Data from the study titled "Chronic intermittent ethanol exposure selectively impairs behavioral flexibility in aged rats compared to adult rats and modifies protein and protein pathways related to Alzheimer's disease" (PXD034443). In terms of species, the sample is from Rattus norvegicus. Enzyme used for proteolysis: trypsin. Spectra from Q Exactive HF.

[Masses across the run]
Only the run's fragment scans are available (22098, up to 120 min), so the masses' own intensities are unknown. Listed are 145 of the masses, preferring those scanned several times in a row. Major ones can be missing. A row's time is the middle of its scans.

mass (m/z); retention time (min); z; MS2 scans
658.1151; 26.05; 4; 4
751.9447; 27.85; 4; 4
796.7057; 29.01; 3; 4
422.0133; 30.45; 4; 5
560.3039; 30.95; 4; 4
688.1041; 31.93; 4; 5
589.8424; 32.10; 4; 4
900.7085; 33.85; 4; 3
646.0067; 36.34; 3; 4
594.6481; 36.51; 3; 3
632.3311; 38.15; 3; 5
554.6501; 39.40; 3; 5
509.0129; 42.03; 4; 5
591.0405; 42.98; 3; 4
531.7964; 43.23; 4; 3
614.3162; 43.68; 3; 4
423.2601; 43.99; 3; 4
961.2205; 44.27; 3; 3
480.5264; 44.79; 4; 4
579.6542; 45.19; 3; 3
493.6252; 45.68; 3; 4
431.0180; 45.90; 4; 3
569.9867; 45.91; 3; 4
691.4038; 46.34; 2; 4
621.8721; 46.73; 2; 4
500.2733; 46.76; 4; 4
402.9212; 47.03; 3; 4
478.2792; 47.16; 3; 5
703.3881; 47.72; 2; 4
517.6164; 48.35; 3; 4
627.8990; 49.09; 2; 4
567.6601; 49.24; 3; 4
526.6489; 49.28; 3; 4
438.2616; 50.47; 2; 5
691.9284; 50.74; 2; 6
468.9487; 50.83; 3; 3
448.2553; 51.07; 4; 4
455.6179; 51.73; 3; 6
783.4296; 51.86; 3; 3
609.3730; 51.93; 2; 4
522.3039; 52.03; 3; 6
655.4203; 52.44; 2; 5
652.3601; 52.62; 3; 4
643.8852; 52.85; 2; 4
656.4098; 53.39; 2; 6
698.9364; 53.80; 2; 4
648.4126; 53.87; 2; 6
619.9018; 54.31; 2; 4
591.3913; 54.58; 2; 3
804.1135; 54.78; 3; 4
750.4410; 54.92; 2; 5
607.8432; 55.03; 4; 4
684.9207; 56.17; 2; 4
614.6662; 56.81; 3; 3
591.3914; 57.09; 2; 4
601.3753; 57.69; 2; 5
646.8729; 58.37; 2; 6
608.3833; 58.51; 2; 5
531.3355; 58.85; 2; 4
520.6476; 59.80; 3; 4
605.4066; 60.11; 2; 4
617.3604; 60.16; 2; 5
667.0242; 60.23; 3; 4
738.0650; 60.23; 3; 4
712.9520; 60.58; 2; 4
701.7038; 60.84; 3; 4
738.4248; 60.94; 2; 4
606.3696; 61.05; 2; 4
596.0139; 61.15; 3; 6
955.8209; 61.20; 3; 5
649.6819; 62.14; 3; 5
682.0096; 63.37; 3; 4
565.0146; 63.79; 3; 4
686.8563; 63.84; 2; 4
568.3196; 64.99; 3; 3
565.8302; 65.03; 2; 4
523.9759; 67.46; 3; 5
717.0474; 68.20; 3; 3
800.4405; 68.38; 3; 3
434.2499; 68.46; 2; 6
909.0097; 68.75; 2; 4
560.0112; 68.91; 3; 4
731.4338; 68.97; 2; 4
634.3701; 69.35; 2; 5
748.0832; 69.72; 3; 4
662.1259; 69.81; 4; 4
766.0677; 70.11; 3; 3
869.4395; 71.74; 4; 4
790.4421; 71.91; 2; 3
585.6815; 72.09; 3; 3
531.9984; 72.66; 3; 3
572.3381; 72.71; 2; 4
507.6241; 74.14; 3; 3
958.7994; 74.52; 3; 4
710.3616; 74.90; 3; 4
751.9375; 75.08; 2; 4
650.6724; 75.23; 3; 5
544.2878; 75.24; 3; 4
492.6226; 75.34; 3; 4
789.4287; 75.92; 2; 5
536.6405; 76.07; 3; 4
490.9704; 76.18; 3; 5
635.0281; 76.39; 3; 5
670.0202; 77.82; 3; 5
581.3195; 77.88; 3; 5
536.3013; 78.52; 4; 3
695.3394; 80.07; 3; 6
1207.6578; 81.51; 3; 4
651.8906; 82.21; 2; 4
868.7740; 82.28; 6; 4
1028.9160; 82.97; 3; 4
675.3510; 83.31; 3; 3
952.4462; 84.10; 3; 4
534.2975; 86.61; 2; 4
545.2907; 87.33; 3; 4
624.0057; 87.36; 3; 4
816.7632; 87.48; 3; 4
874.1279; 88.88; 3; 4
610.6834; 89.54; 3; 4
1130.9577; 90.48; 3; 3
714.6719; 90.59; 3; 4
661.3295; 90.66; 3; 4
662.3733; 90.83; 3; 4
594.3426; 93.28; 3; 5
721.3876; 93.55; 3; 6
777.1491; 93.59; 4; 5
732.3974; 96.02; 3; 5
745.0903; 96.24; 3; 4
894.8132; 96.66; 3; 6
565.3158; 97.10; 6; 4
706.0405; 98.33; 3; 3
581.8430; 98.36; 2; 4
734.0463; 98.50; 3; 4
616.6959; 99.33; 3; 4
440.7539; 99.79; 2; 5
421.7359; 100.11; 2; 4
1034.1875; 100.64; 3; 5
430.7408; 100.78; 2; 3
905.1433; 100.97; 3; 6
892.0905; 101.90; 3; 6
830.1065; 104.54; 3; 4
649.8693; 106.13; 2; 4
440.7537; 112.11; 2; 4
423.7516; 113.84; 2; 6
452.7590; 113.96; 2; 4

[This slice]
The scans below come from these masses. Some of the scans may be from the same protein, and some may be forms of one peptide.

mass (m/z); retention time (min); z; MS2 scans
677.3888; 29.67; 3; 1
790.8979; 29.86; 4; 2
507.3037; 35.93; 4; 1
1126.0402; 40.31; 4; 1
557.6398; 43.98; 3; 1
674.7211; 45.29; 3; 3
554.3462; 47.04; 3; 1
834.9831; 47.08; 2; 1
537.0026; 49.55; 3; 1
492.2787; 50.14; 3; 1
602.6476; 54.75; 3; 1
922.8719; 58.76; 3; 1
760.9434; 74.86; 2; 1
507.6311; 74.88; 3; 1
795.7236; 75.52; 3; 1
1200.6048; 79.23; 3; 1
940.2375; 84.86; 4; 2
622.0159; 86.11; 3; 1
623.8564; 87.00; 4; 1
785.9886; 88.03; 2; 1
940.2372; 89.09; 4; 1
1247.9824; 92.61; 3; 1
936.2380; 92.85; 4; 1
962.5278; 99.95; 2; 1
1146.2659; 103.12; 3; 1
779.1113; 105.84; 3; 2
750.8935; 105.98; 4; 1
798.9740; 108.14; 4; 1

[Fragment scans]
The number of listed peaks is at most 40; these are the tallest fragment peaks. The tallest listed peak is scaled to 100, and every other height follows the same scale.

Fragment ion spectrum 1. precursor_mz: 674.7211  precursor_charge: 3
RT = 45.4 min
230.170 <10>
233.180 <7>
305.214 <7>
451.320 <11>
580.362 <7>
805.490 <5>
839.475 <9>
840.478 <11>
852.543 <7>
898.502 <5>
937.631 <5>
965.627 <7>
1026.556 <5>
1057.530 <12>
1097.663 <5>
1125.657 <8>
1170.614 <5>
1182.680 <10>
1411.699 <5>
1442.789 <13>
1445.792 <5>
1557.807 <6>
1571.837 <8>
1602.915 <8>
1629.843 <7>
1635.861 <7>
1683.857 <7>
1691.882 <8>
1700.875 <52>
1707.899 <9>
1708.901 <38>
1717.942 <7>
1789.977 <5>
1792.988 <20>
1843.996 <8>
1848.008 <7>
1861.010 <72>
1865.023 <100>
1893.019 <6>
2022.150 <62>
Top hit: (tmtpro)-DK(tmtpro)LC(cam)GPYEK(tmtpro) (confident)
Source protein: Heat shock protein 105 kDa (Hsph1, Q66HA8)
Ions assigned: 451.32 [y1]; 580.36 [y2]; 840.48 [y4]; 1057.53 [y6]; 1170.61 [y7]; 1602.92 [y8]; 852.54 [b2]; 965.63 [b3]; 1125.66 [b4]; 1182.68 [b5]; 1442.79 [b7]; 1571.84 [b8]; 937.63 [a3]; 1097.66 [a4]; 2022.15 [precursor]; 305.21 [tag ion]

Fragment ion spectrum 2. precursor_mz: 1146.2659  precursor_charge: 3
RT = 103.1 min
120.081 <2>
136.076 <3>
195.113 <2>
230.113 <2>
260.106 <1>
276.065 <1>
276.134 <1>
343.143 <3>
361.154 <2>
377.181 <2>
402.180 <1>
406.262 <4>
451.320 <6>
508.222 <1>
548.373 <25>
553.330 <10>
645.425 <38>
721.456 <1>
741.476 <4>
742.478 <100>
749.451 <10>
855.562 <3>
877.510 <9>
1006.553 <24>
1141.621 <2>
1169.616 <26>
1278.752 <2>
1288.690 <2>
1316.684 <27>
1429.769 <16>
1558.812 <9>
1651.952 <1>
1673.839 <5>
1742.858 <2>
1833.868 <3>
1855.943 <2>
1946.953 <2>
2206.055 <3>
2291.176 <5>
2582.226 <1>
Top hit: (tmtpro)-TFPVQEYFLEDC(cam)IQMTQFIPPPK(tmtpro) (confident)
Source protein: ATP-dependent RNA helicase A (Dhx9, A0A8I6ABZ7)
Ions assigned: 451.32 [y1]; 548.37 [y2]; 645.43 [y3]; 742.48 [y4]; 855.56 [y5]; 406.26 [b1]; 553.33 [b2]; 749.45 [b4]; 877.51 [b5]; 1006.55 [b6]; 1169.62 [b7]; 1316.68 [b8]; 1429.77 [b9]; 1558.81 [b10]; 1673.84 [b11]; 1833.87 [b12]; 1946.95 [b13]; 2206.06 [b15]; 2582.23 [b18]; 721.46 [a4]; 1141.62 [a7]; 1288.69 [a8]; 195.11 [int(PP)]; 230.11 [int(TQ)]; 260.11 [int(QM)]; 276.07 [int(DC(cam))]; 276.13 [int(QF)]; 343.14 [int(QMT-H2O)]; 361.15 [int(QMT)]; 377.18 [int(TQF)]; 402.18 [int(C(cam)IQ)]; 508.22 [int(MTQF)]; 120.08 [immonium F]; 136.08 [immonium Y]

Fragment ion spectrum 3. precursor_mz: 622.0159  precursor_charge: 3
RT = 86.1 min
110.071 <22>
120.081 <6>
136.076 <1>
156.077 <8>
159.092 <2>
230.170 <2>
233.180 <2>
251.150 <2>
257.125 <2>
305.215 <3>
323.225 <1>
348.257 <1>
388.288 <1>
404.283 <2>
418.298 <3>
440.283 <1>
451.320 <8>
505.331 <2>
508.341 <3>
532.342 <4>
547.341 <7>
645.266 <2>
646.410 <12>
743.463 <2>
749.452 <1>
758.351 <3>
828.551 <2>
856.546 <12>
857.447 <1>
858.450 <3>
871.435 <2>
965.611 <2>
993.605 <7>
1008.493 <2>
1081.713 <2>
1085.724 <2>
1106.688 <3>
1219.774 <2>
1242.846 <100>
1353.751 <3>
Top hit: (tmtpro)-IEVPLHLLMEQTH (confident)
Source protein: Heat shock protein 105 kDa (Hsph1, Q66HA8)
Ions assigned: 156.08 [y1]; 257.13 [y2]; 645.27 [y5]; 758.35 [y6]; 871.44 [y7]; 1008.49 [y8]; 418.30 [b1]; 547.34 [b2]; 646.41 [b3]; 743.46 [b4]; 856.55 [b5]; 993.61 [b6]; 1106.69 [b7]; 1219.77 [b8]; 828.55 [a5]; 965.61 [a6]; 110.07 [immonium H]; 305.22 [tag ion]

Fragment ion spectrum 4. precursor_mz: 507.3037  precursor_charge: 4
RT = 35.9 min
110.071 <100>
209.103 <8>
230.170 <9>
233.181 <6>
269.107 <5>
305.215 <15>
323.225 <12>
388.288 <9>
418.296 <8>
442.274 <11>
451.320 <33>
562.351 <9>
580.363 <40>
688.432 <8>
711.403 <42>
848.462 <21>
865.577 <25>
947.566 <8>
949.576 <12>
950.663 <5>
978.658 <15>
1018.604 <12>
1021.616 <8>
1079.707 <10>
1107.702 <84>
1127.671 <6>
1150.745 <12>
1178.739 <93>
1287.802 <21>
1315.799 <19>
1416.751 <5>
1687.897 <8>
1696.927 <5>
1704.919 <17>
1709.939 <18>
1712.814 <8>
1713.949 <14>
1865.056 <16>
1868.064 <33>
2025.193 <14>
Top hit: (tmtpro)-QK(tmtpro)LEAHMEK(tmtpro) (confident)
Source protein: Hook microtubule-tethering protein 1 (Hook1, A0ABK0LH30)
Ions assigned: 451.32 [y1]; 580.36 [y2]; 711.40 [y3]; 848.46 [y4]; 865.58 [b2]; 978.66 [b3]; 1107.70 [b4]; 1178.74 [b5]; 1315.80 [b6]; 562.35 [y2-H2O]; 950.66 [a3]; 1079.71 [a4]; 1150.75 [a5]; 1287.80 [a6]; 209.10 [int(AH)]; 269.11 [int(HM)]; 110.07 [immonium H]; 305.22 [tag ion]

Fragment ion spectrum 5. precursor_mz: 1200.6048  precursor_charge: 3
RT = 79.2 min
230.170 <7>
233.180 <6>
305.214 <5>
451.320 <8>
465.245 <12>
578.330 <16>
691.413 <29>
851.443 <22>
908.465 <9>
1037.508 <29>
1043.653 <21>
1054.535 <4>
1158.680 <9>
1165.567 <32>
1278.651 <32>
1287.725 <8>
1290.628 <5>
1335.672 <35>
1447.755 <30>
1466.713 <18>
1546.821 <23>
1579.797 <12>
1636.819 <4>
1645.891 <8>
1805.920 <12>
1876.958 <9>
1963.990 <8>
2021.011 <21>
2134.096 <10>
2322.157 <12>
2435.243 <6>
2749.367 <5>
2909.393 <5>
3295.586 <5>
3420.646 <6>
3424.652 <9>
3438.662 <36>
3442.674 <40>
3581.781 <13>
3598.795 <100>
Top hit: (tmtpro)-C(cam)ILC(cam)GEQLGMLGSAC(cam)VVC(cam)EDC(cam)K(tmtpro)K(tmtpro) (confident)
Source protein: Rabphilin-3A (Rph3a, P47709)
Ions assigned: 451.32 [y1]; 1043.65 [y3]; 1158.68 [y4]; 1287.73 [y5]; 1447.76 [y6]; 1546.82 [y7]; 1645.89 [y8]; 1805.92 [y9]; 1876.96 [y10]; 1963.99 [y11]; 2021.01 [y12]; 2134.10 [y13]; 2322.16 [y15]; 2435.24 [y16]; 2749.37 [y19]; 2909.39 [y20]; 465.25 [b1]; 578.33 [b2]; 691.41 [b3]; 851.44 [b4]; 908.47 [b5]; 1037.51 [b6]; 1165.57 [b7]; 1278.65 [b8]; 1335.67 [b9]; 1466.71 [b10]; 1579.80 [b11]; 1636.82 [b12]; 305.21 [tag ion]

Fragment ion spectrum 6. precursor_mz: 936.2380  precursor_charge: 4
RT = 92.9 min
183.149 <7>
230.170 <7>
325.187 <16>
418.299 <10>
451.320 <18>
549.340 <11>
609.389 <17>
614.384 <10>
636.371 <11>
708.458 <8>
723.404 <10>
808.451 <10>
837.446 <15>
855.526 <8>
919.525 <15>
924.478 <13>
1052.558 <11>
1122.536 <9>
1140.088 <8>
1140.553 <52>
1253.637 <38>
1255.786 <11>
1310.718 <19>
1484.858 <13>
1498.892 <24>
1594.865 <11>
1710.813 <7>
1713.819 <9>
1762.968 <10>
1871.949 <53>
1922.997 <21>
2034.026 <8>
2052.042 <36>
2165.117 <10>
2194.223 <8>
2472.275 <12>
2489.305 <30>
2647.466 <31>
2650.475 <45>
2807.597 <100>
Top hit: (tmtpro)-LMSSNSTDLPLNIEC(cam)FMNDK(tmtpro)DVSAK(tmtpro) (confident)
Source protein: Heat shock protein 105 kDa (Hsph1, Q66HA8)
Ions assigned: 451.32 [y1]; 609.39 [y3]; 708.46 [y4]; 1255.79 [y6]; 1484.86 [y8]; 808.45 [y9^2]; 1762.97 [y10]; 1923.00 [y11]; 2052.04 [y12]; 2165.12 [y13]; 1140.09 [y14^2]; 2489.31 [y16]; 418.30 [b1]; 549.34 [b2]; 636.37 [b3]; 723.40 [b4]; 837.45 [b5]; 924.48 [b6]; 1140.55 [b8]; 1253.64 [b9]; 2034.03 [y12-H2O]; 2472.28 [y16-NH3]; 1122.54 [b8-H2O]; 325.19 [int(PLN)]

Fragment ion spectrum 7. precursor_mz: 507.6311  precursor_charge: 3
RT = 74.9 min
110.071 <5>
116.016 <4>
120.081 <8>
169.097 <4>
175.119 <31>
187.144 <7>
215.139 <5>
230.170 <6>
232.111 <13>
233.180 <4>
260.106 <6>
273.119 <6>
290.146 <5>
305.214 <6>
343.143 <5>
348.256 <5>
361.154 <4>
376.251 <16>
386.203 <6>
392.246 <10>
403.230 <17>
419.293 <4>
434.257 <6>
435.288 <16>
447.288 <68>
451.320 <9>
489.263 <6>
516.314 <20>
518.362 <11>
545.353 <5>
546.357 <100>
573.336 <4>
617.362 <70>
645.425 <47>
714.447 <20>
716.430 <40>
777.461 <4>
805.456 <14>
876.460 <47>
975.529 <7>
Top hit: (tmtpro)-AAVVC(cam)VTLLDR (confident)
Source protein: Uridine phosphorylase (Upp2, A6JF60)
Ions assigned: 175.12 [y1]; 290.15 [y2]; 403.23 [y3]; 516.31 [y4]; 617.36 [y5]; 716.43 [y6]; 876.46 [y7]; 975.53 [y8]; 376.25 [b1]; 447.29 [b2]; 546.36 [b3]; 645.43 [b4]; 805.46 [b5]; 273.12 [y2-NH3]; 386.20 [y3-NH3]; 348.26 [a1]; 419.29 [a2]; 518.36 [a3]; 777.46 [a5]; 187.14 [int(TL-CO)]; 215.14 [int(TL)]; 232.11 [int(VC(cam)-CO)]; 260.11 [int(VC(cam))]; 343.14 [int(C(cam)VT-H2O)]; 361.15 [int(C(cam)VT)]; 305.21 [tag ion]

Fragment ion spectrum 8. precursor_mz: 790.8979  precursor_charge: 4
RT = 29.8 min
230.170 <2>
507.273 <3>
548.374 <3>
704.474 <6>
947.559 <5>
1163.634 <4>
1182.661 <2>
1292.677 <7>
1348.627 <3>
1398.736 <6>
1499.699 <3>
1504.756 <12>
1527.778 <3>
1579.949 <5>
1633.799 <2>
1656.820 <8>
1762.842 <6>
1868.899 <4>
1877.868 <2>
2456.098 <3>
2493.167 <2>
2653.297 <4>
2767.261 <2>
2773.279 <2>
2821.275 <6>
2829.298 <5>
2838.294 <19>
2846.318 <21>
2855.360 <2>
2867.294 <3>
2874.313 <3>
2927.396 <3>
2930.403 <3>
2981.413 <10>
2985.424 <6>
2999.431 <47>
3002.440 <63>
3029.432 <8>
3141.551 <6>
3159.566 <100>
Top hit: (tmtpro)-SDNEK(tmtpro)TDEEPDESEAGDRPK(tmtpro) (confident)
Source protein: X-ray repair cross complementing 5 (Xrcc5, A0ABK0LB79)
Ions assigned: 548.37 [y2]; 704.47 [y3]; 947.56 [y6]; 1163.63 [y8]; 1292.68 [y9]; 1504.76 [y11]; 1633.80 [y12]; 1762.84 [y13]; 1877.87 [y14]; 507.27 [b2]; 1182.66 [b5]; 1398.74 [b7]; 1527.78 [b8]; 1656.82 [b9]; 1868.90 [b11]

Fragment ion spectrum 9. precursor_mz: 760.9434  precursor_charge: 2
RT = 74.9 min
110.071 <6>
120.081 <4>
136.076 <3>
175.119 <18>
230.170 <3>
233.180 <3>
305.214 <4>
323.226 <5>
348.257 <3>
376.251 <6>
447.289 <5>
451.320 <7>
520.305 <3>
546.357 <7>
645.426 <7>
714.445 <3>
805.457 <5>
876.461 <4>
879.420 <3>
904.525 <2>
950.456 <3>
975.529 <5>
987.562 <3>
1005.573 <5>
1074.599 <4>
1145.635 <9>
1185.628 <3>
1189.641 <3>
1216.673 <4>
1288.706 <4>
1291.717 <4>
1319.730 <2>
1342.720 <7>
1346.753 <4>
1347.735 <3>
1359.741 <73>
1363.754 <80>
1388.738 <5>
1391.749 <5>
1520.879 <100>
Same neutral mass as scan 7, in a different charge state and at about the same time. Shared peaks include scan 7's b1, b2, b3, b4, b5, y1, y7 and y8.
Top hit: (tmtpro)-AAVVC(cam)VTLLDR (confident)
Source protein: Uridine phosphorylase (Upp2, A6JF60)
Ions assigned: 175.12 [y1]; 876.46 [y7]; 975.53 [y8]; 1074.60 [y9]; 1145.64 [y10]; 376.25 [b1]; 447.29 [b2]; 546.36 [b3]; 645.43 [b4]; 805.46 [b5]; 904.53 [b6]; 1005.57 [b7]; 987.56 [b7-H2O]; 348.26 [a1]; 1520.88 [precursor]; 305.21 [tag ion]

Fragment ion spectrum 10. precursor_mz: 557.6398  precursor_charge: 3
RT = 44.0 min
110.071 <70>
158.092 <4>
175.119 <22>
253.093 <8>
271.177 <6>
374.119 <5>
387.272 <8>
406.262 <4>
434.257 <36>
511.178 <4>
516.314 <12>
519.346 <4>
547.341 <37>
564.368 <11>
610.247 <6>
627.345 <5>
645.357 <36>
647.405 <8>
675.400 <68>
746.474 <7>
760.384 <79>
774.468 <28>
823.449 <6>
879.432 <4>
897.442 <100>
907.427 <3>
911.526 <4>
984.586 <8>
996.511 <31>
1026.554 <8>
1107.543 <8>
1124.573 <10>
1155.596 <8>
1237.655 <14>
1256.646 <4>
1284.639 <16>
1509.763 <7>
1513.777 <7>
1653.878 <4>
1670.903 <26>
Top hit: (tmtpro)-ELQVHDEEVLR (confident)
Source protein: FERM domain-containing protein 8 (Frmd8, Q5U2R3)
Ions assigned: 175.12 [y1]; 387.27 [y3]; 516.31 [y4]; 645.36 [y5]; 760.38 [y6]; 897.44 [y7]; 996.51 [y8]; 1124.57 [y9]; 1237.66 [y10]; 434.26 [b1]; 547.34 [b2]; 675.40 [b3]; 774.47 [b4]; 911.53 [b5]; 1026.55 [b6]; 1155.60 [b7]; 1284.64 [b8]; 158.09 [y1-NH3]; 271.18 [y2-NH3]; 627.35 [y5-H2O]; 879.43 [y7-H2O]; 1107.54 [y9-NH3]; 406.26 [a1]; 519.35 [a2]; 647.41 [a3]; 746.47 [a4]; 1256.65 [a8]; 1670.90 [precursor]; 253.09 [int(HD)]; 374.12 [int(DEE)]; 511.18 [int(HDEE)]; 110.07 [immonium H]

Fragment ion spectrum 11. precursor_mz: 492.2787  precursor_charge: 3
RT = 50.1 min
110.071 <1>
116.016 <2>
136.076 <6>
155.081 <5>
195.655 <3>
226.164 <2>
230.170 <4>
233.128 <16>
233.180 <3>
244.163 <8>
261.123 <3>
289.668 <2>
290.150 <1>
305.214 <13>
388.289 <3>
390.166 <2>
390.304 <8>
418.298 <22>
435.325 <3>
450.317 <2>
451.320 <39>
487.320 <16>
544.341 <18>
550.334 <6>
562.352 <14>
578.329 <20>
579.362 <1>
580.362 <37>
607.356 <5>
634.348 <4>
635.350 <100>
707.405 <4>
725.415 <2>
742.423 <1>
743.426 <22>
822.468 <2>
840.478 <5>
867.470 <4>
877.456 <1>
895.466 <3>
Compared with scan 1, this peptide measures about 547.33 Da lighter. Recurring here: scan 1's y1, y2 and y4. Moved by the same mass: that scan's b3 to 418.30 (b1 here), b4 to 578.33 (b2 here), b5 to 635.35 (b3 here), b7 to 895.47 (b5 here).
Top hit: (tmtpro)-LC(cam)GPYEK(tmtpro) (confident)
Source protein: Heat shock protein 105 kDa (Hsph1, Q66HA8)
Ions assigned: 451.32 [y1]; 226.16 [y1^2]; 580.36 [y2]; 743.43 [y3]; 840.48 [y4]; 418.30 [b1]; 578.33 [b2]; 635.35 [b3]; 895.47 [b5]; 562.35 [y2-H2O]; 725.42 [y3-H2O]; 822.47 [y4-H2O]; 877.46 [b5-H2O]; 390.30 [a1]; 550.33 [a2]; 607.36 [a3]; 867.47 [a5]; 155.08 [int(GP)]; 233.13 [int(PY-CO)]; 261.12 [int(PY)]; 390.17 [int(PYE)]; 136.08 [immonium Y]; 305.21 [tag ion]

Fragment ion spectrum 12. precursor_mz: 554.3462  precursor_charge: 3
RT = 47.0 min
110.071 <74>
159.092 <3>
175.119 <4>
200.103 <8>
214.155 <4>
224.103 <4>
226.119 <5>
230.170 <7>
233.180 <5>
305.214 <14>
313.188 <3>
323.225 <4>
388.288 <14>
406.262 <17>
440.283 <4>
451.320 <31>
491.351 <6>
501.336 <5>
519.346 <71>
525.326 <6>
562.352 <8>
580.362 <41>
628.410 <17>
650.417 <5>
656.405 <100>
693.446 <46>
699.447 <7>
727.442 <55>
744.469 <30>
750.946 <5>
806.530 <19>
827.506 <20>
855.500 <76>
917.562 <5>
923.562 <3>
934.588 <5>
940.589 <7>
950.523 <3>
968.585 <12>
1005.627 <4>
Top hit: (tmtpro)-TLHAQIIEK(tmtpro) (confident)
Source protein: Angiomotin (Amot, A0A0G2JX94)
Ions assigned: 451.32 [y1]; 580.36 [y2]; 693.45 [y3]; 806.53 [y4]; 934.59 [y5]; 1005.63 [y6]; 406.26 [b1]; 519.35 [b2]; 656.41 [b3]; 727.44 [b4]; 855.50 [b5]; 968.59 [b6]; 562.35 [y2-H2O]; 917.56 [y5-NH3]; 501.34 [b2-H2O]; 491.35 [a2]; 628.41 [a3]; 699.45 [a4]; 827.51 [a5]; 940.59 [a6]; 200.10 [int(AQ)]; 313.19 [int(AQI)]; 110.07 [immonium H]; 305.21 [tag ion]

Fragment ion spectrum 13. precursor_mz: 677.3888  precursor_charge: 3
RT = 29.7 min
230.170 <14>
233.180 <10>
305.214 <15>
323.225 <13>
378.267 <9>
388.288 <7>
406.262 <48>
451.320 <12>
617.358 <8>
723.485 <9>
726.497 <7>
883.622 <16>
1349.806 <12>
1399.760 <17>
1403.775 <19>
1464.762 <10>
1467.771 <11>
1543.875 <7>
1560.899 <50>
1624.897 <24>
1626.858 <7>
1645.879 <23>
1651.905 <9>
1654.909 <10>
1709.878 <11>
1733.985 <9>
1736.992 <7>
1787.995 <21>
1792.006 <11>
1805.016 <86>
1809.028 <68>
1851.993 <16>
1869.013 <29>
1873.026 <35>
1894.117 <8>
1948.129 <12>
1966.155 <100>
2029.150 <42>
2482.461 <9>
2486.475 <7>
Top hit: (tmtpro)-TPNGPNM(ox)DK(tmtpro)K(tmtpro) (probable)
Source protein: Heat shock protein 105 kDa (Hsph1, Q66HA8)
Ions assigned: 451.32 [y1]; 883.62 [y2]; 1624.90 [y9]; 406.26 [b1]; 617.36 [b3]; 1349.81 [y7-CH4SO]; 1560.90 [y9-CH4SO]; 378.27 [a1]; 305.21 [tag ion]

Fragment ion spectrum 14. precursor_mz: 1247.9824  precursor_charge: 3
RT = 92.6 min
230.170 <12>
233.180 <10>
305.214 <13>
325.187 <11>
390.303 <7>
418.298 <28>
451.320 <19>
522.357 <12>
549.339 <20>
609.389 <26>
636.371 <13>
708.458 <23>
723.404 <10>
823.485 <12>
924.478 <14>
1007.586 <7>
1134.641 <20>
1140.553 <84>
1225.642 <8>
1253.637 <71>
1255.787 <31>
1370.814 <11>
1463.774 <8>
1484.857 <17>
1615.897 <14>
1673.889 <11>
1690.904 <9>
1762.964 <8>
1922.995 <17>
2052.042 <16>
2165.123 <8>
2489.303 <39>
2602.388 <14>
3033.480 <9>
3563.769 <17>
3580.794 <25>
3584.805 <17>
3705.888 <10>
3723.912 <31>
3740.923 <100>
The same neutral mass as scan 6, in a different charge state and at about the same time. Shared peaks include that scan's y4, y6, y8, y10, y11, y12, y13 and y16.
Top hit: (tmtpro)-LMSSNSTDLPLNIEC(cam)FMNDK(tmtpro)DVSAK(tmtpro) (confident)
Source protein: Heat shock protein 105 kDa (Hsph1, Q66HA8)
Ions assigned: 451.32 [y1]; 522.36 [y2]; 609.39 [y3]; 708.46 [y4]; 823.49 [y5]; 1255.79 [y6]; 1370.81 [y7]; 1484.86 [y8]; 1615.90 [y9]; 1762.96 [y10]; 1923.00 [y11]; 2052.04 [y12]; 2165.12 [y13]; 2489.30 [y16]; 2602.39 [y17]; 418.30 [b1]; 549.34 [b2]; 636.37 [b3]; 723.40 [b4]; 924.48 [b6]; 1140.55 [b8]; 1253.64 [b9]; 1463.77 [b11]; 1690.90 [b13]; 390.30 [a1]; 1225.64 [a9]; 325.19 [int(PLN)]; 305.21 [tag ion]

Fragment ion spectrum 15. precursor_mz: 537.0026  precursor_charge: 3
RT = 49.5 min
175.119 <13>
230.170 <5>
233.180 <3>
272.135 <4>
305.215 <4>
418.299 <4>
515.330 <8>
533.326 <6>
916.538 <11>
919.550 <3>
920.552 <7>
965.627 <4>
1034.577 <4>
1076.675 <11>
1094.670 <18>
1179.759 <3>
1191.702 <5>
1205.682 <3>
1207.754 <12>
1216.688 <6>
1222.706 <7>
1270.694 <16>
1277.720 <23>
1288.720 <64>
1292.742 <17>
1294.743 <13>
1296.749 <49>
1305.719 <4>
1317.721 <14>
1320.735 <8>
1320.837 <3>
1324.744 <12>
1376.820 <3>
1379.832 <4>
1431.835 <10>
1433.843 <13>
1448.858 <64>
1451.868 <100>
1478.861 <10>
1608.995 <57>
Top hit: (tmtpro)-IDK(tmtpro)ELINR (probable)
Source protein: Tryptophan--tRNA ligase, cytoplasmic (Wars1, Q6P7B0)
Ions assigned: 175.12 [y1]; 515.33 [y4]; 1076.68 [y6]; 1191.70 [y7]; 418.30 [b1]; 533.33 [b2]; 965.63 [b3]; 1094.67 [b4]; 1207.75 [b5]; 1320.84 [b6]; 272.14 [y2-NH3]; 1179.76 [a5]; 1609.00 [precursor]; 305.22 [tag ion]

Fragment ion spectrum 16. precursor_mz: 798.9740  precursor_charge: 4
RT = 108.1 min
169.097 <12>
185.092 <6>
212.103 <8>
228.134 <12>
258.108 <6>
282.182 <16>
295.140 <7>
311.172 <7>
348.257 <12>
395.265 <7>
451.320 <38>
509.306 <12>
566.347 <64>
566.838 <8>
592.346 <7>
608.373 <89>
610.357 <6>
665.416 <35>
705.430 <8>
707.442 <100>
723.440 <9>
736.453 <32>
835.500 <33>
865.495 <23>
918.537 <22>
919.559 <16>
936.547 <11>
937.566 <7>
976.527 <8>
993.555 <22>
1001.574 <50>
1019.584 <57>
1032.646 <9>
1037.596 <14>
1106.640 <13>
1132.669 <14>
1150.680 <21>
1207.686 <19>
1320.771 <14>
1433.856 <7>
Top hit: (tmtpro)-FGVVQTTLPAILNTLLTLQEAVDK(tmtpro) (confident)
Source protein: Nucleoporin NDC1 (Ndc1, Q6AXN4)
Ions assigned: 451.32 [y1]; 566.35 [y2]; 665.42 [y3]; 736.45 [y4]; 865.50 [y5]; 993.56 [y6]; 1106.64 [y7]; 1207.69 [y8]; 1320.77 [y9]; 1433.86 [y10]; 509.31 [b2]; 608.37 [b3]; 707.44 [b4]; 835.50 [b5]; 936.55 [b6]; 1037.60 [b7]; 1150.68 [b8]; 976.53 [y6-NH3]; 918.54 [b6-H2O]; 1019.58 [b7-H2O]; 1132.67 [b8-H2O]; 169.10 [int(PA)]; 228.13 [int(VQ)]; 258.11 [int(QE)]; 282.18 [int(LPA)]; 395.27 [int(LPAI)]; 610.36 [int(PAILNT)]

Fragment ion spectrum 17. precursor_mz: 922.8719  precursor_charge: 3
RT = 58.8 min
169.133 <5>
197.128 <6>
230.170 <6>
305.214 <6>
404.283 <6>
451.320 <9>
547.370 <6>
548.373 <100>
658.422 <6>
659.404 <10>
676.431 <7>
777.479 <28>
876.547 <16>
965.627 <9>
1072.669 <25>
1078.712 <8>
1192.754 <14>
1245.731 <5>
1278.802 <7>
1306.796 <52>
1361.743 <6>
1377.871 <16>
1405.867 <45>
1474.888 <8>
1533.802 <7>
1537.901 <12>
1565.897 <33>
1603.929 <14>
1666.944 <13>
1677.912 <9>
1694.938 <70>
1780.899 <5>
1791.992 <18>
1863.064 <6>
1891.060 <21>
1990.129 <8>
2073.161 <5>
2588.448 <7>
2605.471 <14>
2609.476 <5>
Top hit: (tmtpro)-VK(tmtpro)ELNNVC(cam)EPVVTQPK(tmtpro) (confident)
Source protein: Heat shock protein 105 kDa (Hsph1, Q66HA8)
Ions assigned: 451.32 [y1]; 548.37 [y2]; 676.43 [y3]; 777.48 [y4]; 876.55 [y5]; 1072.67 [y7]; 1361.74 [y9]; 404.28 [b1]; 965.63 [b3]; 1078.71 [b4]; 1192.75 [b5]; 1306.80 [b6]; 1405.87 [b7]; 1565.90 [b8]; 1694.94 [b9]; 1791.99 [b10]; 1891.06 [b11]; 1990.13 [b12]; 658.42 [y3-H2O]; 659.40 [y3-NH3]; 1677.91 [b9-NH3]; 2073.16 [b13-H2O]; 1278.80 [a6]; 1377.87 [a7]; 1537.90 [a8]; 1666.94 [a9]; 1863.06 [a11]; 169.13 [int(PV-CO)]; 197.13 [int(PV)]; 305.21 [tag ion]

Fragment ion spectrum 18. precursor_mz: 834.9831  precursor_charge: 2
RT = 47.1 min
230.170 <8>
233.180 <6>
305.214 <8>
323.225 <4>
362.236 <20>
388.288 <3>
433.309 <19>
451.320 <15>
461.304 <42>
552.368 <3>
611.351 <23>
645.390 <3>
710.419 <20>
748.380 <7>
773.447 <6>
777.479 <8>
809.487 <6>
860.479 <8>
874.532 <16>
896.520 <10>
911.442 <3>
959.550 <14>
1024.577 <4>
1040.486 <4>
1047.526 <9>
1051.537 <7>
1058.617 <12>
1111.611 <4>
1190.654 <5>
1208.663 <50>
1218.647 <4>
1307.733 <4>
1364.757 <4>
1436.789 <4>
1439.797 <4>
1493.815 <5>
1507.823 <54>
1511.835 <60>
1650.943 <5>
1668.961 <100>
Top hit: (tmtpro)-GVPSQSVVC(cam)K(tmtpro) (confident)
Source protein: Angiomotin (Amot, A0A0G2JX94)
Ions assigned: 451.32 [y1]; 611.35 [y2]; 710.42 [y3]; 809.49 [y4]; 896.52 [y5]; 1024.58 [y6]; 1111.61 [y7]; 1208.66 [y8]; 1307.73 [y9]; 362.24 [b1]; 461.30 [b2]; 645.39 [b4]; 773.45 [b5]; 860.48 [b6]; 959.55 [b7]; 1058.62 [b8]; 1218.65 [b9]; 1190.65 [y8-H2O]; 433.31 [a2]; 1668.96 [precursor]; 305.21 [tag ion]

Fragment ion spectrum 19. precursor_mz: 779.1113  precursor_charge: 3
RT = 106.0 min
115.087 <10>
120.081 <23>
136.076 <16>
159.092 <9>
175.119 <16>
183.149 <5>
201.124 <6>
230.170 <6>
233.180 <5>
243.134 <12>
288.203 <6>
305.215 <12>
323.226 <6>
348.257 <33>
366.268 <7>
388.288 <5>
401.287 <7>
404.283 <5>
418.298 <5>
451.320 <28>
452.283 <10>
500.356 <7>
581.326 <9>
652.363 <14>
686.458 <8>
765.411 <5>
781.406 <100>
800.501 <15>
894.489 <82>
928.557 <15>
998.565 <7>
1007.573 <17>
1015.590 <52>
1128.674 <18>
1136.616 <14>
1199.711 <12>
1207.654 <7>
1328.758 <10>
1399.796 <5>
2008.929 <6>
Top hit: (tmtpro)-FEAEILEAISQNSVVIIR (confident)
Source protein: ATP-dependent RNA helicase A (Dhx9, A0A8I6ABZ7)
Ions assigned: 175.12 [y1]; 288.20 [y2]; 401.29 [y3]; 500.36 [y4]; 686.46 [y6]; 800.50 [y7]; 928.56 [y8]; 1015.59 [y9]; 1128.67 [y10]; 1199.71 [y11]; 1328.76 [y12]; 452.28 [b1]; 581.33 [b2]; 652.36 [b3]; 781.41 [b4]; 894.49 [b5]; 1007.57 [b6]; 1136.62 [b7]; 1207.65 [b8]; 998.57 [y9-NH3]; 201.12 [int(IS)]; 243.13 [int(EI)]; 120.08 [immonium F]; 305.22 [tag ion]

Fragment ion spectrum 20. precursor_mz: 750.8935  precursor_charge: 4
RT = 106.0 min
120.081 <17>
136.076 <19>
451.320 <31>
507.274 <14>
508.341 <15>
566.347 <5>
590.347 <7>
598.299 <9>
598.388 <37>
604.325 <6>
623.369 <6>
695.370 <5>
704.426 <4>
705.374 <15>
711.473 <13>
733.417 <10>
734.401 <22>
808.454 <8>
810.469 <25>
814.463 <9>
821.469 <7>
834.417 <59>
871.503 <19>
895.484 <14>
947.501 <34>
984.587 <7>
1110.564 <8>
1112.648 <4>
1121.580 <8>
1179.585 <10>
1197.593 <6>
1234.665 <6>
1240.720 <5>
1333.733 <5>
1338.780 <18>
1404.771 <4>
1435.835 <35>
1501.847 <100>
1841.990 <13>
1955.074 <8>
Top hit: (tmtpro)-DGLDEIYSFSESLQQLC(cam)IFK(tmtpro) (confident)
Source protein: X-ray repair cross complementing 5 (Xrcc5, A0ABK0LB79)
Ions assigned: 451.32 [y1]; 598.39 [y2]; 711.47 [y3]; 871.50 [y4]; 984.59 [y5]; 1112.65 [y6]; 590.35 [b3]; 705.37 [b4]; 834.42 [b5]; 947.50 [b6]; 1110.56 [b7]; 1197.59 [b8]; 1179.59 [b8-H2O]; 120.08 [immonium F]; 136.08 [immonium Y]

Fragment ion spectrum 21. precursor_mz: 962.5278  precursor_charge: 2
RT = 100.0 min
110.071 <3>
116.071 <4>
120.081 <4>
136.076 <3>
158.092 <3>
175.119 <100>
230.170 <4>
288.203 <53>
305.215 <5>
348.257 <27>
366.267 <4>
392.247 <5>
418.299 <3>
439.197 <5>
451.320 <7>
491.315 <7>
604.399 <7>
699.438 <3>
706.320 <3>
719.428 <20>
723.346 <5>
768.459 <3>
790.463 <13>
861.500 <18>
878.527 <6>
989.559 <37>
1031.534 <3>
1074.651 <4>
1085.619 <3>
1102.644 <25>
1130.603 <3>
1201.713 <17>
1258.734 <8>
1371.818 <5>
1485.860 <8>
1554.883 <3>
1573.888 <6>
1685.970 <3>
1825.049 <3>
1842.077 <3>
Top hit: (tmtpro)-SVLDAAQIVGLNC(triox)LR (probable)
Source protein: Heat shock protein 105 kDa (Hsph1, Q66HA8)
Ions assigned: 175.12 [y1]; 288.20 [y2]; 439.20 [y3]; 723.35 [y6]; 392.25 [b1]; 491.32 [b2]; 604.40 [b3]; 719.43 [b4]; 790.46 [b5]; 861.50 [b6]; 989.56 [b7]; 1102.64 [b8]; 1201.71 [b9]; 1258.73 [b10]; 1371.82 [b11]; 1485.86 [b12]; 158.09 [y1-NH3]; 706.32 [y6-NH3]; 1085.62 [b8-NH3]; 1074.65 [a8]; 305.22 [tag ion]

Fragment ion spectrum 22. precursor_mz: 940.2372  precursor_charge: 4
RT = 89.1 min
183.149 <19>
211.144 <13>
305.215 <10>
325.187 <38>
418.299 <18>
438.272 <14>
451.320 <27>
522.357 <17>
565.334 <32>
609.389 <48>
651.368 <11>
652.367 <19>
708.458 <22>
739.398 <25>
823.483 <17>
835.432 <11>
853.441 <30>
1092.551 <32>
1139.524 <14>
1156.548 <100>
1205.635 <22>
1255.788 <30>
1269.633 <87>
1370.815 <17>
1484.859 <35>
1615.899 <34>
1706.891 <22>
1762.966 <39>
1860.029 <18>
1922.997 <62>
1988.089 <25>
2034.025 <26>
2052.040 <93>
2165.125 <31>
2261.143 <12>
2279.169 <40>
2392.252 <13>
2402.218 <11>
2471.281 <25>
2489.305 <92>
Against scan 14, this peptide measures about 15.99 Da heavier. Recurring here: that scan's y7, y8, y9, y10, y11, y12, y13 and y16. Moved by the same mass: scan 14's b2 to 565.33, b3 to 652.37, b4 to 739.40, b8 to 1156.55, b9 to 1269.63.
Top hit: (tmtpro)-LM(ox)SSNSTDLPLNIEC(cam)FMNDK(tmtpro)DVSAK(tmtpro) (confident)
Source protein: Heat shock protein 105 kDa (Hsph1, Q66HA8)
Ions assigned: 451.32 [y1]; 522.36 [y2]; 609.39 [y3]; 708.46 [y4]; 823.48 [y5]; 1255.79 [y6]; 1370.82 [y7]; 1484.86 [y8]; 1615.90 [y9]; 1762.97 [y10]; 1923.00 [y11]; 2052.04 [y12]; 2165.13 [y13]; 2279.17 [y14]; 2392.25 [y15]; 2489.31 [y16]; 418.30 [b1]; 565.33 [b2]; 652.37 [b3]; 739.40 [b4]; 853.44 [b5]; 1156.55 [b8]; 1269.63 [b9]; 1706.89 [b13]; 2034.03 [y12-H2O]; 2261.14 [y14-H2O]; 2471.28 [y16-H2O]; 835.43 [b5-H2O]; 1092.55 [b8-CH4SO]; 1139.52 [b8-NH3]; 1205.64 [b9-CH4SO]; 183.15 [int(LP-CO)]; 211.14 [int(LP)]; 325.19 [int(PLN)]; 438.27 [int(LPLN)]; 305.22 [tag ion]

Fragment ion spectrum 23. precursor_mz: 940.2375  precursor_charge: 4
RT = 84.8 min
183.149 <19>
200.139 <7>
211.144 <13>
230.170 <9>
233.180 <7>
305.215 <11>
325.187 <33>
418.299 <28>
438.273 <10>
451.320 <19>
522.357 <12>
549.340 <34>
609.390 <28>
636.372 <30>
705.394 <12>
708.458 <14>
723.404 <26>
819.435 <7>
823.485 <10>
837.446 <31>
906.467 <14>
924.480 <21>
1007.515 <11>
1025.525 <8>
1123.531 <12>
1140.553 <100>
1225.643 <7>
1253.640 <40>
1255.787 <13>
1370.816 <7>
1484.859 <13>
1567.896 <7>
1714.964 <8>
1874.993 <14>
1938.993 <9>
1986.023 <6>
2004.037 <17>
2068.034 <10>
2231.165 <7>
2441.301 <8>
Same precursor as scan 22, but 4 min earlier. A modification may sit on another residue here, which would move the fragments between the two sites. Shared peaks include scan 22's y1, y2, y3, y4, y5, y6, y7 and y8.
Top hit: (tmtpro)-LMSSNSTDLPLNIEC(cam)FM(ox)NDK(tmtpro)DVSAK(tmtpro) (confident)
Source protein: Heat shock protein 105 kDa (Hsph1, Q66HA8)
Ions assigned: 451.32 [y1]; 522.36 [y2]; 609.39 [y3]; 708.46 [y4]; 823.49 [y5]; 1255.79 [y6]; 1370.82 [y7]; 1484.86 [y8]; 1938.99 [y11]; 2068.03 [y12]; 418.30 [b1]; 549.34 [b2]; 636.37 [b3]; 723.40 [b4]; 837.45 [b5]; 924.48 [b6]; 1025.53 [b7]; 1140.55 [b8]; 1253.64 [b9]; 1567.90 [y9-CH4SO]; 1714.96 [y10-CH4SO]; 1874.99 [y11-CH4SO]; 2004.04 [y12-CH4SO]; 2231.17 [y14-CH4SO]; 2441.30 [y16-CH4SO]; 705.39 [b4-H2O]; 819.44 [b5-H2O]; 906.47 [b6-H2O]; 1007.52 [b7-H2O]; 1123.53 [b8-NH3]; 1225.64 [a9]; 183.15 [int(LP-CO)]; 211.14 [int(LP)]; 325.19 [int(PLN)]; 438.27 [int(LPLN)]; 305.22 [tag ion]

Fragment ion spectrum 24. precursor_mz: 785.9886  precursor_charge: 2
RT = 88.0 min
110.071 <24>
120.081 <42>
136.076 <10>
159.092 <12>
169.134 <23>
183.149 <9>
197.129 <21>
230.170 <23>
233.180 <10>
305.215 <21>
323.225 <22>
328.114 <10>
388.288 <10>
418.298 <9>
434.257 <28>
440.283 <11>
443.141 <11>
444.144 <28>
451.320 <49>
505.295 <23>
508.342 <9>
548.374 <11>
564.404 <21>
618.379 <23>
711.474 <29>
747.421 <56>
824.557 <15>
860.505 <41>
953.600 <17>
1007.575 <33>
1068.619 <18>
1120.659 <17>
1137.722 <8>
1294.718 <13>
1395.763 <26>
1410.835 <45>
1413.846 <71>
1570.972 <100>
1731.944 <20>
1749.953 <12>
Top hit: (tmtpro)-EAIEIFLK(tmtpro) (confident)
Source protein: Guanylate-binding protein 2 (Gbp2, Q63663)
Ions assigned: 451.32 [y1]; 564.40 [y2]; 711.47 [y3]; 824.56 [y4]; 953.60 [y5]; 1137.72 [y7]; 434.26 [b1]; 505.30 [b2]; 618.38 [b3]; 747.42 [b4]; 860.51 [b5]; 1007.58 [b6]; 1120.66 [b7]; 1570.97 [precursor]; 120.08 [immonium F]; 305.22 [tag ion]

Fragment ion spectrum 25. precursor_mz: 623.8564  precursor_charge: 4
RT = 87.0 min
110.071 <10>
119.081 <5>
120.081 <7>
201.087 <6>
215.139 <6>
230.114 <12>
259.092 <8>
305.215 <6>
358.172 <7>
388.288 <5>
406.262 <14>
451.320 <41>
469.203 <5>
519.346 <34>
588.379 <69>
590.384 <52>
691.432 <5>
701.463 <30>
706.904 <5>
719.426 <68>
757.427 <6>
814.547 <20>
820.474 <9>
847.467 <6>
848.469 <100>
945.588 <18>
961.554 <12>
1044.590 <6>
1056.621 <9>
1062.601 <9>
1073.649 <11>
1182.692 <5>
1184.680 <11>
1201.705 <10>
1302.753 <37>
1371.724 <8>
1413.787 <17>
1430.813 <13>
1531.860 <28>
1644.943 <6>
Top hit: (tmtpro)-TLAEELTQTQQMLLHK(tmtpro) (confident)
Source protein: Tyrosine-protein kinase Fer (Fer, P09760)
Ions assigned: 451.32 [y1]; 588.38 [y2]; 701.46 [y3]; 814.55 [y4]; 945.59 [y5]; 1073.65 [y6]; 1201.71 [y7]; 1302.75 [y8]; 1430.81 [y9]; 1531.86 [y10]; 1644.94 [y11]; 406.26 [b1]; 519.35 [b2]; 590.38 [b3]; 719.43 [b4]; 848.47 [b5]; 961.55 [b6]; 1062.60 [b7]; 1056.62 [y6-NH3]; 1184.68 [y7-NH3]; 1413.79 [y9-NH3]; 706.90 [y9-H2O^2]; 757.43 [y10-H2O^2]; 1044.59 [b7-H2O]; 691.43 [a4]; 820.47 [a5]; 201.09 [int(AE)]; 215.14 [int(LT)]; 230.11 [int(TQ)]; 259.09 [int(EE)]; 358.17 [int(QTQ)]; 110.07 [immonium H]; 305.22 [tag ion]

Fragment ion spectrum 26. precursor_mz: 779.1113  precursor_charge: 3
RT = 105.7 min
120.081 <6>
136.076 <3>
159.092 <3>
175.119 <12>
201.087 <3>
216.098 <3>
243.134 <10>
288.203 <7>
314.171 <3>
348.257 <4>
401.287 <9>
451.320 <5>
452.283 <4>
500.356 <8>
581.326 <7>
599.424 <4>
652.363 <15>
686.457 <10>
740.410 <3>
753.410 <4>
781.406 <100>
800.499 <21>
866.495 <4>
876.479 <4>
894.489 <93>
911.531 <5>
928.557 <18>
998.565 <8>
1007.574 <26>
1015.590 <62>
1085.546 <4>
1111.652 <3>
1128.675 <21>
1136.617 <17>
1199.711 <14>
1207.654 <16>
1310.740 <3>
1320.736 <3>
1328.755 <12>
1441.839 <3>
The same precursor as scan 19 and at about the same time. Shared peaks include scan 19's y4, y6, y7, y8, y9, y10, y11 and y12.
Top hit: (tmtpro)-FEAEILEAISQNSVVIIR (confident)
Source protein: ATP-dependent RNA helicase A (Dhx9, A0A8I6ABZ7)
Ions assigned: 175.12 [y1]; 288.20 [y2]; 401.29 [y3]; 500.36 [y4]; 599.42 [y5]; 686.46 [y6]; 800.50 [y7]; 928.56 [y8]; 1015.59 [y9]; 1128.68 [y10]; 1199.71 [y11]; 1328.76 [y12]; 1441.84 [y13]; 452.28 [b1]; 581.33 [b2]; 652.36 [b3]; 781.41 [b4]; 894.49 [b5]; 1007.57 [b6]; 1136.62 [b7]; 1207.65 [b8]; 1320.74 [b9]; 911.53 [y8-NH3]; 998.57 [y9-NH3]; 1111.65 [y10-NH3]; 1310.74 [y12-H2O]; 876.48 [b5-H2O]; 753.41 [a4]; 866.50 [a5]; 201.09 [int(EA)]; 216.10 [int(SQ)]; 243.13 [int(EI)]; 314.17 [int(AEI)]; 120.08 [immonium F]

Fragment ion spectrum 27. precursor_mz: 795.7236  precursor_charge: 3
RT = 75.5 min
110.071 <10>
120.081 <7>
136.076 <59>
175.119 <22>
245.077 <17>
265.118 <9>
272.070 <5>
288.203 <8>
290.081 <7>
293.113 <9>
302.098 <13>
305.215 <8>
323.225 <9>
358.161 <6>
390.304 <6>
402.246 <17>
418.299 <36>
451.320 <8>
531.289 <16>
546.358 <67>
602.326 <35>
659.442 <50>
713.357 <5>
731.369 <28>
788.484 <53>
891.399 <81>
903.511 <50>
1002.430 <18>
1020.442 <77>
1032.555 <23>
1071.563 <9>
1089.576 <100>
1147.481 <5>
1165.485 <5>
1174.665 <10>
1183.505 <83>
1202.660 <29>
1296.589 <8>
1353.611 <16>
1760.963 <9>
Top hit: (tmtpro)-IQLEDEGLYEC(cam)EAENIR (confident)
Source protein: Contactin-1 (Cntn1, Q63198)
Ions assigned: 175.12 [y1]; 288.20 [y2]; 402.25 [y3]; 531.29 [y4]; 602.33 [y5]; 731.37 [y6]; 891.40 [y7]; 1020.44 [y8]; 1183.51 [y9]; 1296.59 [y10]; 1353.61 [y11]; 418.30 [b1]; 546.36 [b2]; 659.44 [b3]; 788.48 [b4]; 903.51 [b5]; 1032.56 [b6]; 1089.58 [b7]; 1202.66 [b8]; 713.36 [y6-H2O]; 1002.43 [y8-H2O]; 1165.49 [y9-H2O]; 1071.56 [b7-H2O]; 390.30 [a1]; 1174.67 [a8]; 245.08 [int(ED)]; 265.12 [int(YE-CO)]; 272.07 [int(EC(cam)-H2O)]; 290.08 [int(EC(cam))]; 293.11 [int(YE)]; 302.10 [int(DEG)]; 358.16 [int(LED)]; 136.08 [immonium Y]; 305.22 [tag ion]

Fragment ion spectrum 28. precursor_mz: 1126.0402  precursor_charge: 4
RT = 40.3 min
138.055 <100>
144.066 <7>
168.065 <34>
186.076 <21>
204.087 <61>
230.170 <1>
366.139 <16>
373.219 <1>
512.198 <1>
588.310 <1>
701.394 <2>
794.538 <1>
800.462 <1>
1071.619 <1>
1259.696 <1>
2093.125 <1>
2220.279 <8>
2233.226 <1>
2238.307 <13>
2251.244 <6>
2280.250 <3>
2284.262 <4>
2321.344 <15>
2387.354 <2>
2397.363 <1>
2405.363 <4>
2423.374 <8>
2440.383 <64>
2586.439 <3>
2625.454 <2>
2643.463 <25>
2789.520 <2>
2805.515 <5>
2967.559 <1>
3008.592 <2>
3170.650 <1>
Top hit: unknown

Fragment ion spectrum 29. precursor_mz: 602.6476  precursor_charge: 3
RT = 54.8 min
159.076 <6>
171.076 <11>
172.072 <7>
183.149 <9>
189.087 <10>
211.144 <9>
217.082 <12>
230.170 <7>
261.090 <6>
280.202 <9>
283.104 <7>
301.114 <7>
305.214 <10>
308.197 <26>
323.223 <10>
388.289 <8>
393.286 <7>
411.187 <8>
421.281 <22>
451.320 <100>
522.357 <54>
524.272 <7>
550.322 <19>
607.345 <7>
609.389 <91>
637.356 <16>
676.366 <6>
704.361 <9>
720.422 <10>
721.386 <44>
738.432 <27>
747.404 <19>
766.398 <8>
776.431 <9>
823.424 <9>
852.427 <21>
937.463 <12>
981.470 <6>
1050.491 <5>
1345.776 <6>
Top hit: TDPPIIEGNMESAK(tmtpro) (confident)
Source protein: Contactin-1 (Cntn1, Q63198)
Ions assigned: 451.32 [y1]; 522.36 [y2]; 609.39 [y3]; 738.43 [y4]; 217.08 [b2]; 411.19 [b4]; 524.27 [b5]; 637.36 [b6]; 766.40 [b7]; 823.42 [b8]; 937.46 [b9]; 720.42 [y4-H2O]; 1050.49 [b10-H2O]; 189.09 [a2]; 159.08 [int(SA)]; 172.07 [int(GN)]; 183.15 [int(PI-CO)]; 211.14 [int(PI)]; 261.09 [int(ME)]; 283.10 [int(EGN-H2O)]; 301.11 [int(EGN)]; 308.20 [int(PPI)]; 421.28 [int(PPII)]; 550.32 [int(PPIIE)]; 607.35 [int(PPIIEG)]; 305.21 [tag ion]

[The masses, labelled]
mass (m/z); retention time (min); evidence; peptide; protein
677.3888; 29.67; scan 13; (tmtpro)-TPNGPNM(ox)DK(tmtpro)K(tmtpro); Hsph1
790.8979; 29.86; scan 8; (tmtpro)-SDNEK(tmtpro)TDEEPDESEAGDRPK(tmtpro); Xrcc5
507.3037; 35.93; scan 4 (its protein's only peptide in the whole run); (tmtpro)-QK(tmtpro)LEAHMEK(tmtpro); Hook1 (rests on one peptide)
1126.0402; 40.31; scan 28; no label; -
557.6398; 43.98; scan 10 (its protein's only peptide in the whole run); (tmtpro)-ELQVHDEEVLR; Frmd8 (rests on one peptide)
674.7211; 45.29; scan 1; (tmtpro)-DK(tmtpro)LC(cam)GPYEK(tmtpro); Hsph1
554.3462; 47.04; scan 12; (tmtpro)-TLHAQIIEK(tmtpro); Amot
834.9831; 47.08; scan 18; (tmtpro)-GVPSQSVVC(cam)K(tmtpro); Amot
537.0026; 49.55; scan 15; (tmtpro)-IDK(tmtpro)ELINR; Wars1
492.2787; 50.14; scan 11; (tmtpro)-LC(cam)GPYEK(tmtpro); Hsph1
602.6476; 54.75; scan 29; TDPPIIEGNMESAK(tmtpro); Cntn1
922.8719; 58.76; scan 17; (tmtpro)-VK(tmtpro)ELNNVC(cam)EPVVTQPK(tmtpro); Hsph1
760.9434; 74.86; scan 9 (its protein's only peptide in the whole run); (tmtpro)-AAVVC(cam)VTLLDR; Upp2 (rests on one peptide)
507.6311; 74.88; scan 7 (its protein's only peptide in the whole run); (tmtpro)-AAVVC(cam)VTLLDR; Upp2 (rests on one peptide)
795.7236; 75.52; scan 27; (tmtpro)-IQLEDEGLYEC(cam)EAENIR; Cntn1
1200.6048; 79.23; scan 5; (tmtpro)-C(cam)ILC(cam)GEQLGMLGSAC(cam)VVC(cam)EDC(cam)K(tmtpro)K(tmtpro); Rph3a
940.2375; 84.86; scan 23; (tmtpro)-LMSSNSTDLPLNIEC(cam)FM(ox)NDK(tmtpro)DVSAK(tmtpro); Hsph1
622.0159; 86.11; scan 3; (tmtpro)-IEVPLHLLMEQTH; Hsph1
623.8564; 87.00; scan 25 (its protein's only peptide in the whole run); (tmtpro)-TLAEELTQTQQMLLHK(tmtpro); Fer (rests on one peptide)
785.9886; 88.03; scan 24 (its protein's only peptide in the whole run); (tmtpro)-EAIEIFLK(tmtpro); Gbp2 (rests on one peptide)
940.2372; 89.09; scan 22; (tmtpro)-LM(ox)SSNSTDLPLNIEC(cam)FMNDK(tmtpro)DVSAK(tmtpro); Hsph1
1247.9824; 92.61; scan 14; (tmtpro)-LMSSNSTDLPLNIEC(cam)FMNDK(tmtpro)DVSAK(tmtpro); Hsph1
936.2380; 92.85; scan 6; (tmtpro)-LMSSNSTDLPLNIEC(cam)FMNDK(tmtpro)DVSAK(tmtpro); Hsph1
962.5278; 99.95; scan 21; (tmtpro)-SVLDAAQIVGLNC(triox)LR; Hsph1
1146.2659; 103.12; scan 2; (tmtpro)-TFPVQEYFLEDC(cam)IQMTQFIPPPK(tmtpro); Dhx9
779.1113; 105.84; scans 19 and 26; (tmtpro)-FEAEILEAISQNSVVIIR; Dhx9
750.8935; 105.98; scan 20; (tmtpro)-DGLDEIYSFSESLQQLC(cam)IFK(tmtpro); Xrcc5
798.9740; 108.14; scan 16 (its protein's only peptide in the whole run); (tmtpro)-FGVVQTTLPAILNTLLTLQEAVDK(tmtpro); Ndc1 (rests on one peptide)

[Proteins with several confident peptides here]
- Scans 1, 3, 6, 11, 13, 14, 17, 21, 22 and 23: 7 peptides of Heat shock protein 105 kDa (Hsph1, Q66HA8). These scans cover residues 155-169, 276-300, 317-329, 648-656, 790-805 and 816-825 of its 858 residues.
- Scans 2, 19 and 26: 2 peptides of ATP-dependent RNA helicase A (Dhx9, A0A8I6ABZ7). These scans cover residues 396-413 and 570-592 of its 1392 residues.
- Scans 8 and 20: 2 peptides of X-ray repair cross complementing 5 (Xrcc5, A0ABK0LB79). These scans cover residues 57-76 and 363-382 of its 876 residues.
- Scans 12 and 18: 2 peptides of Angiomotin (Amot, A0A0G2JX94). These scans cover residues 246-255 and 729-737 of its 1142 residues.
- Scans 27 and 29: 2 peptides of Contactin-1 (Cntn1, Q63198). These scans cover residues 300-316 and 656-669 of its 1021 residues.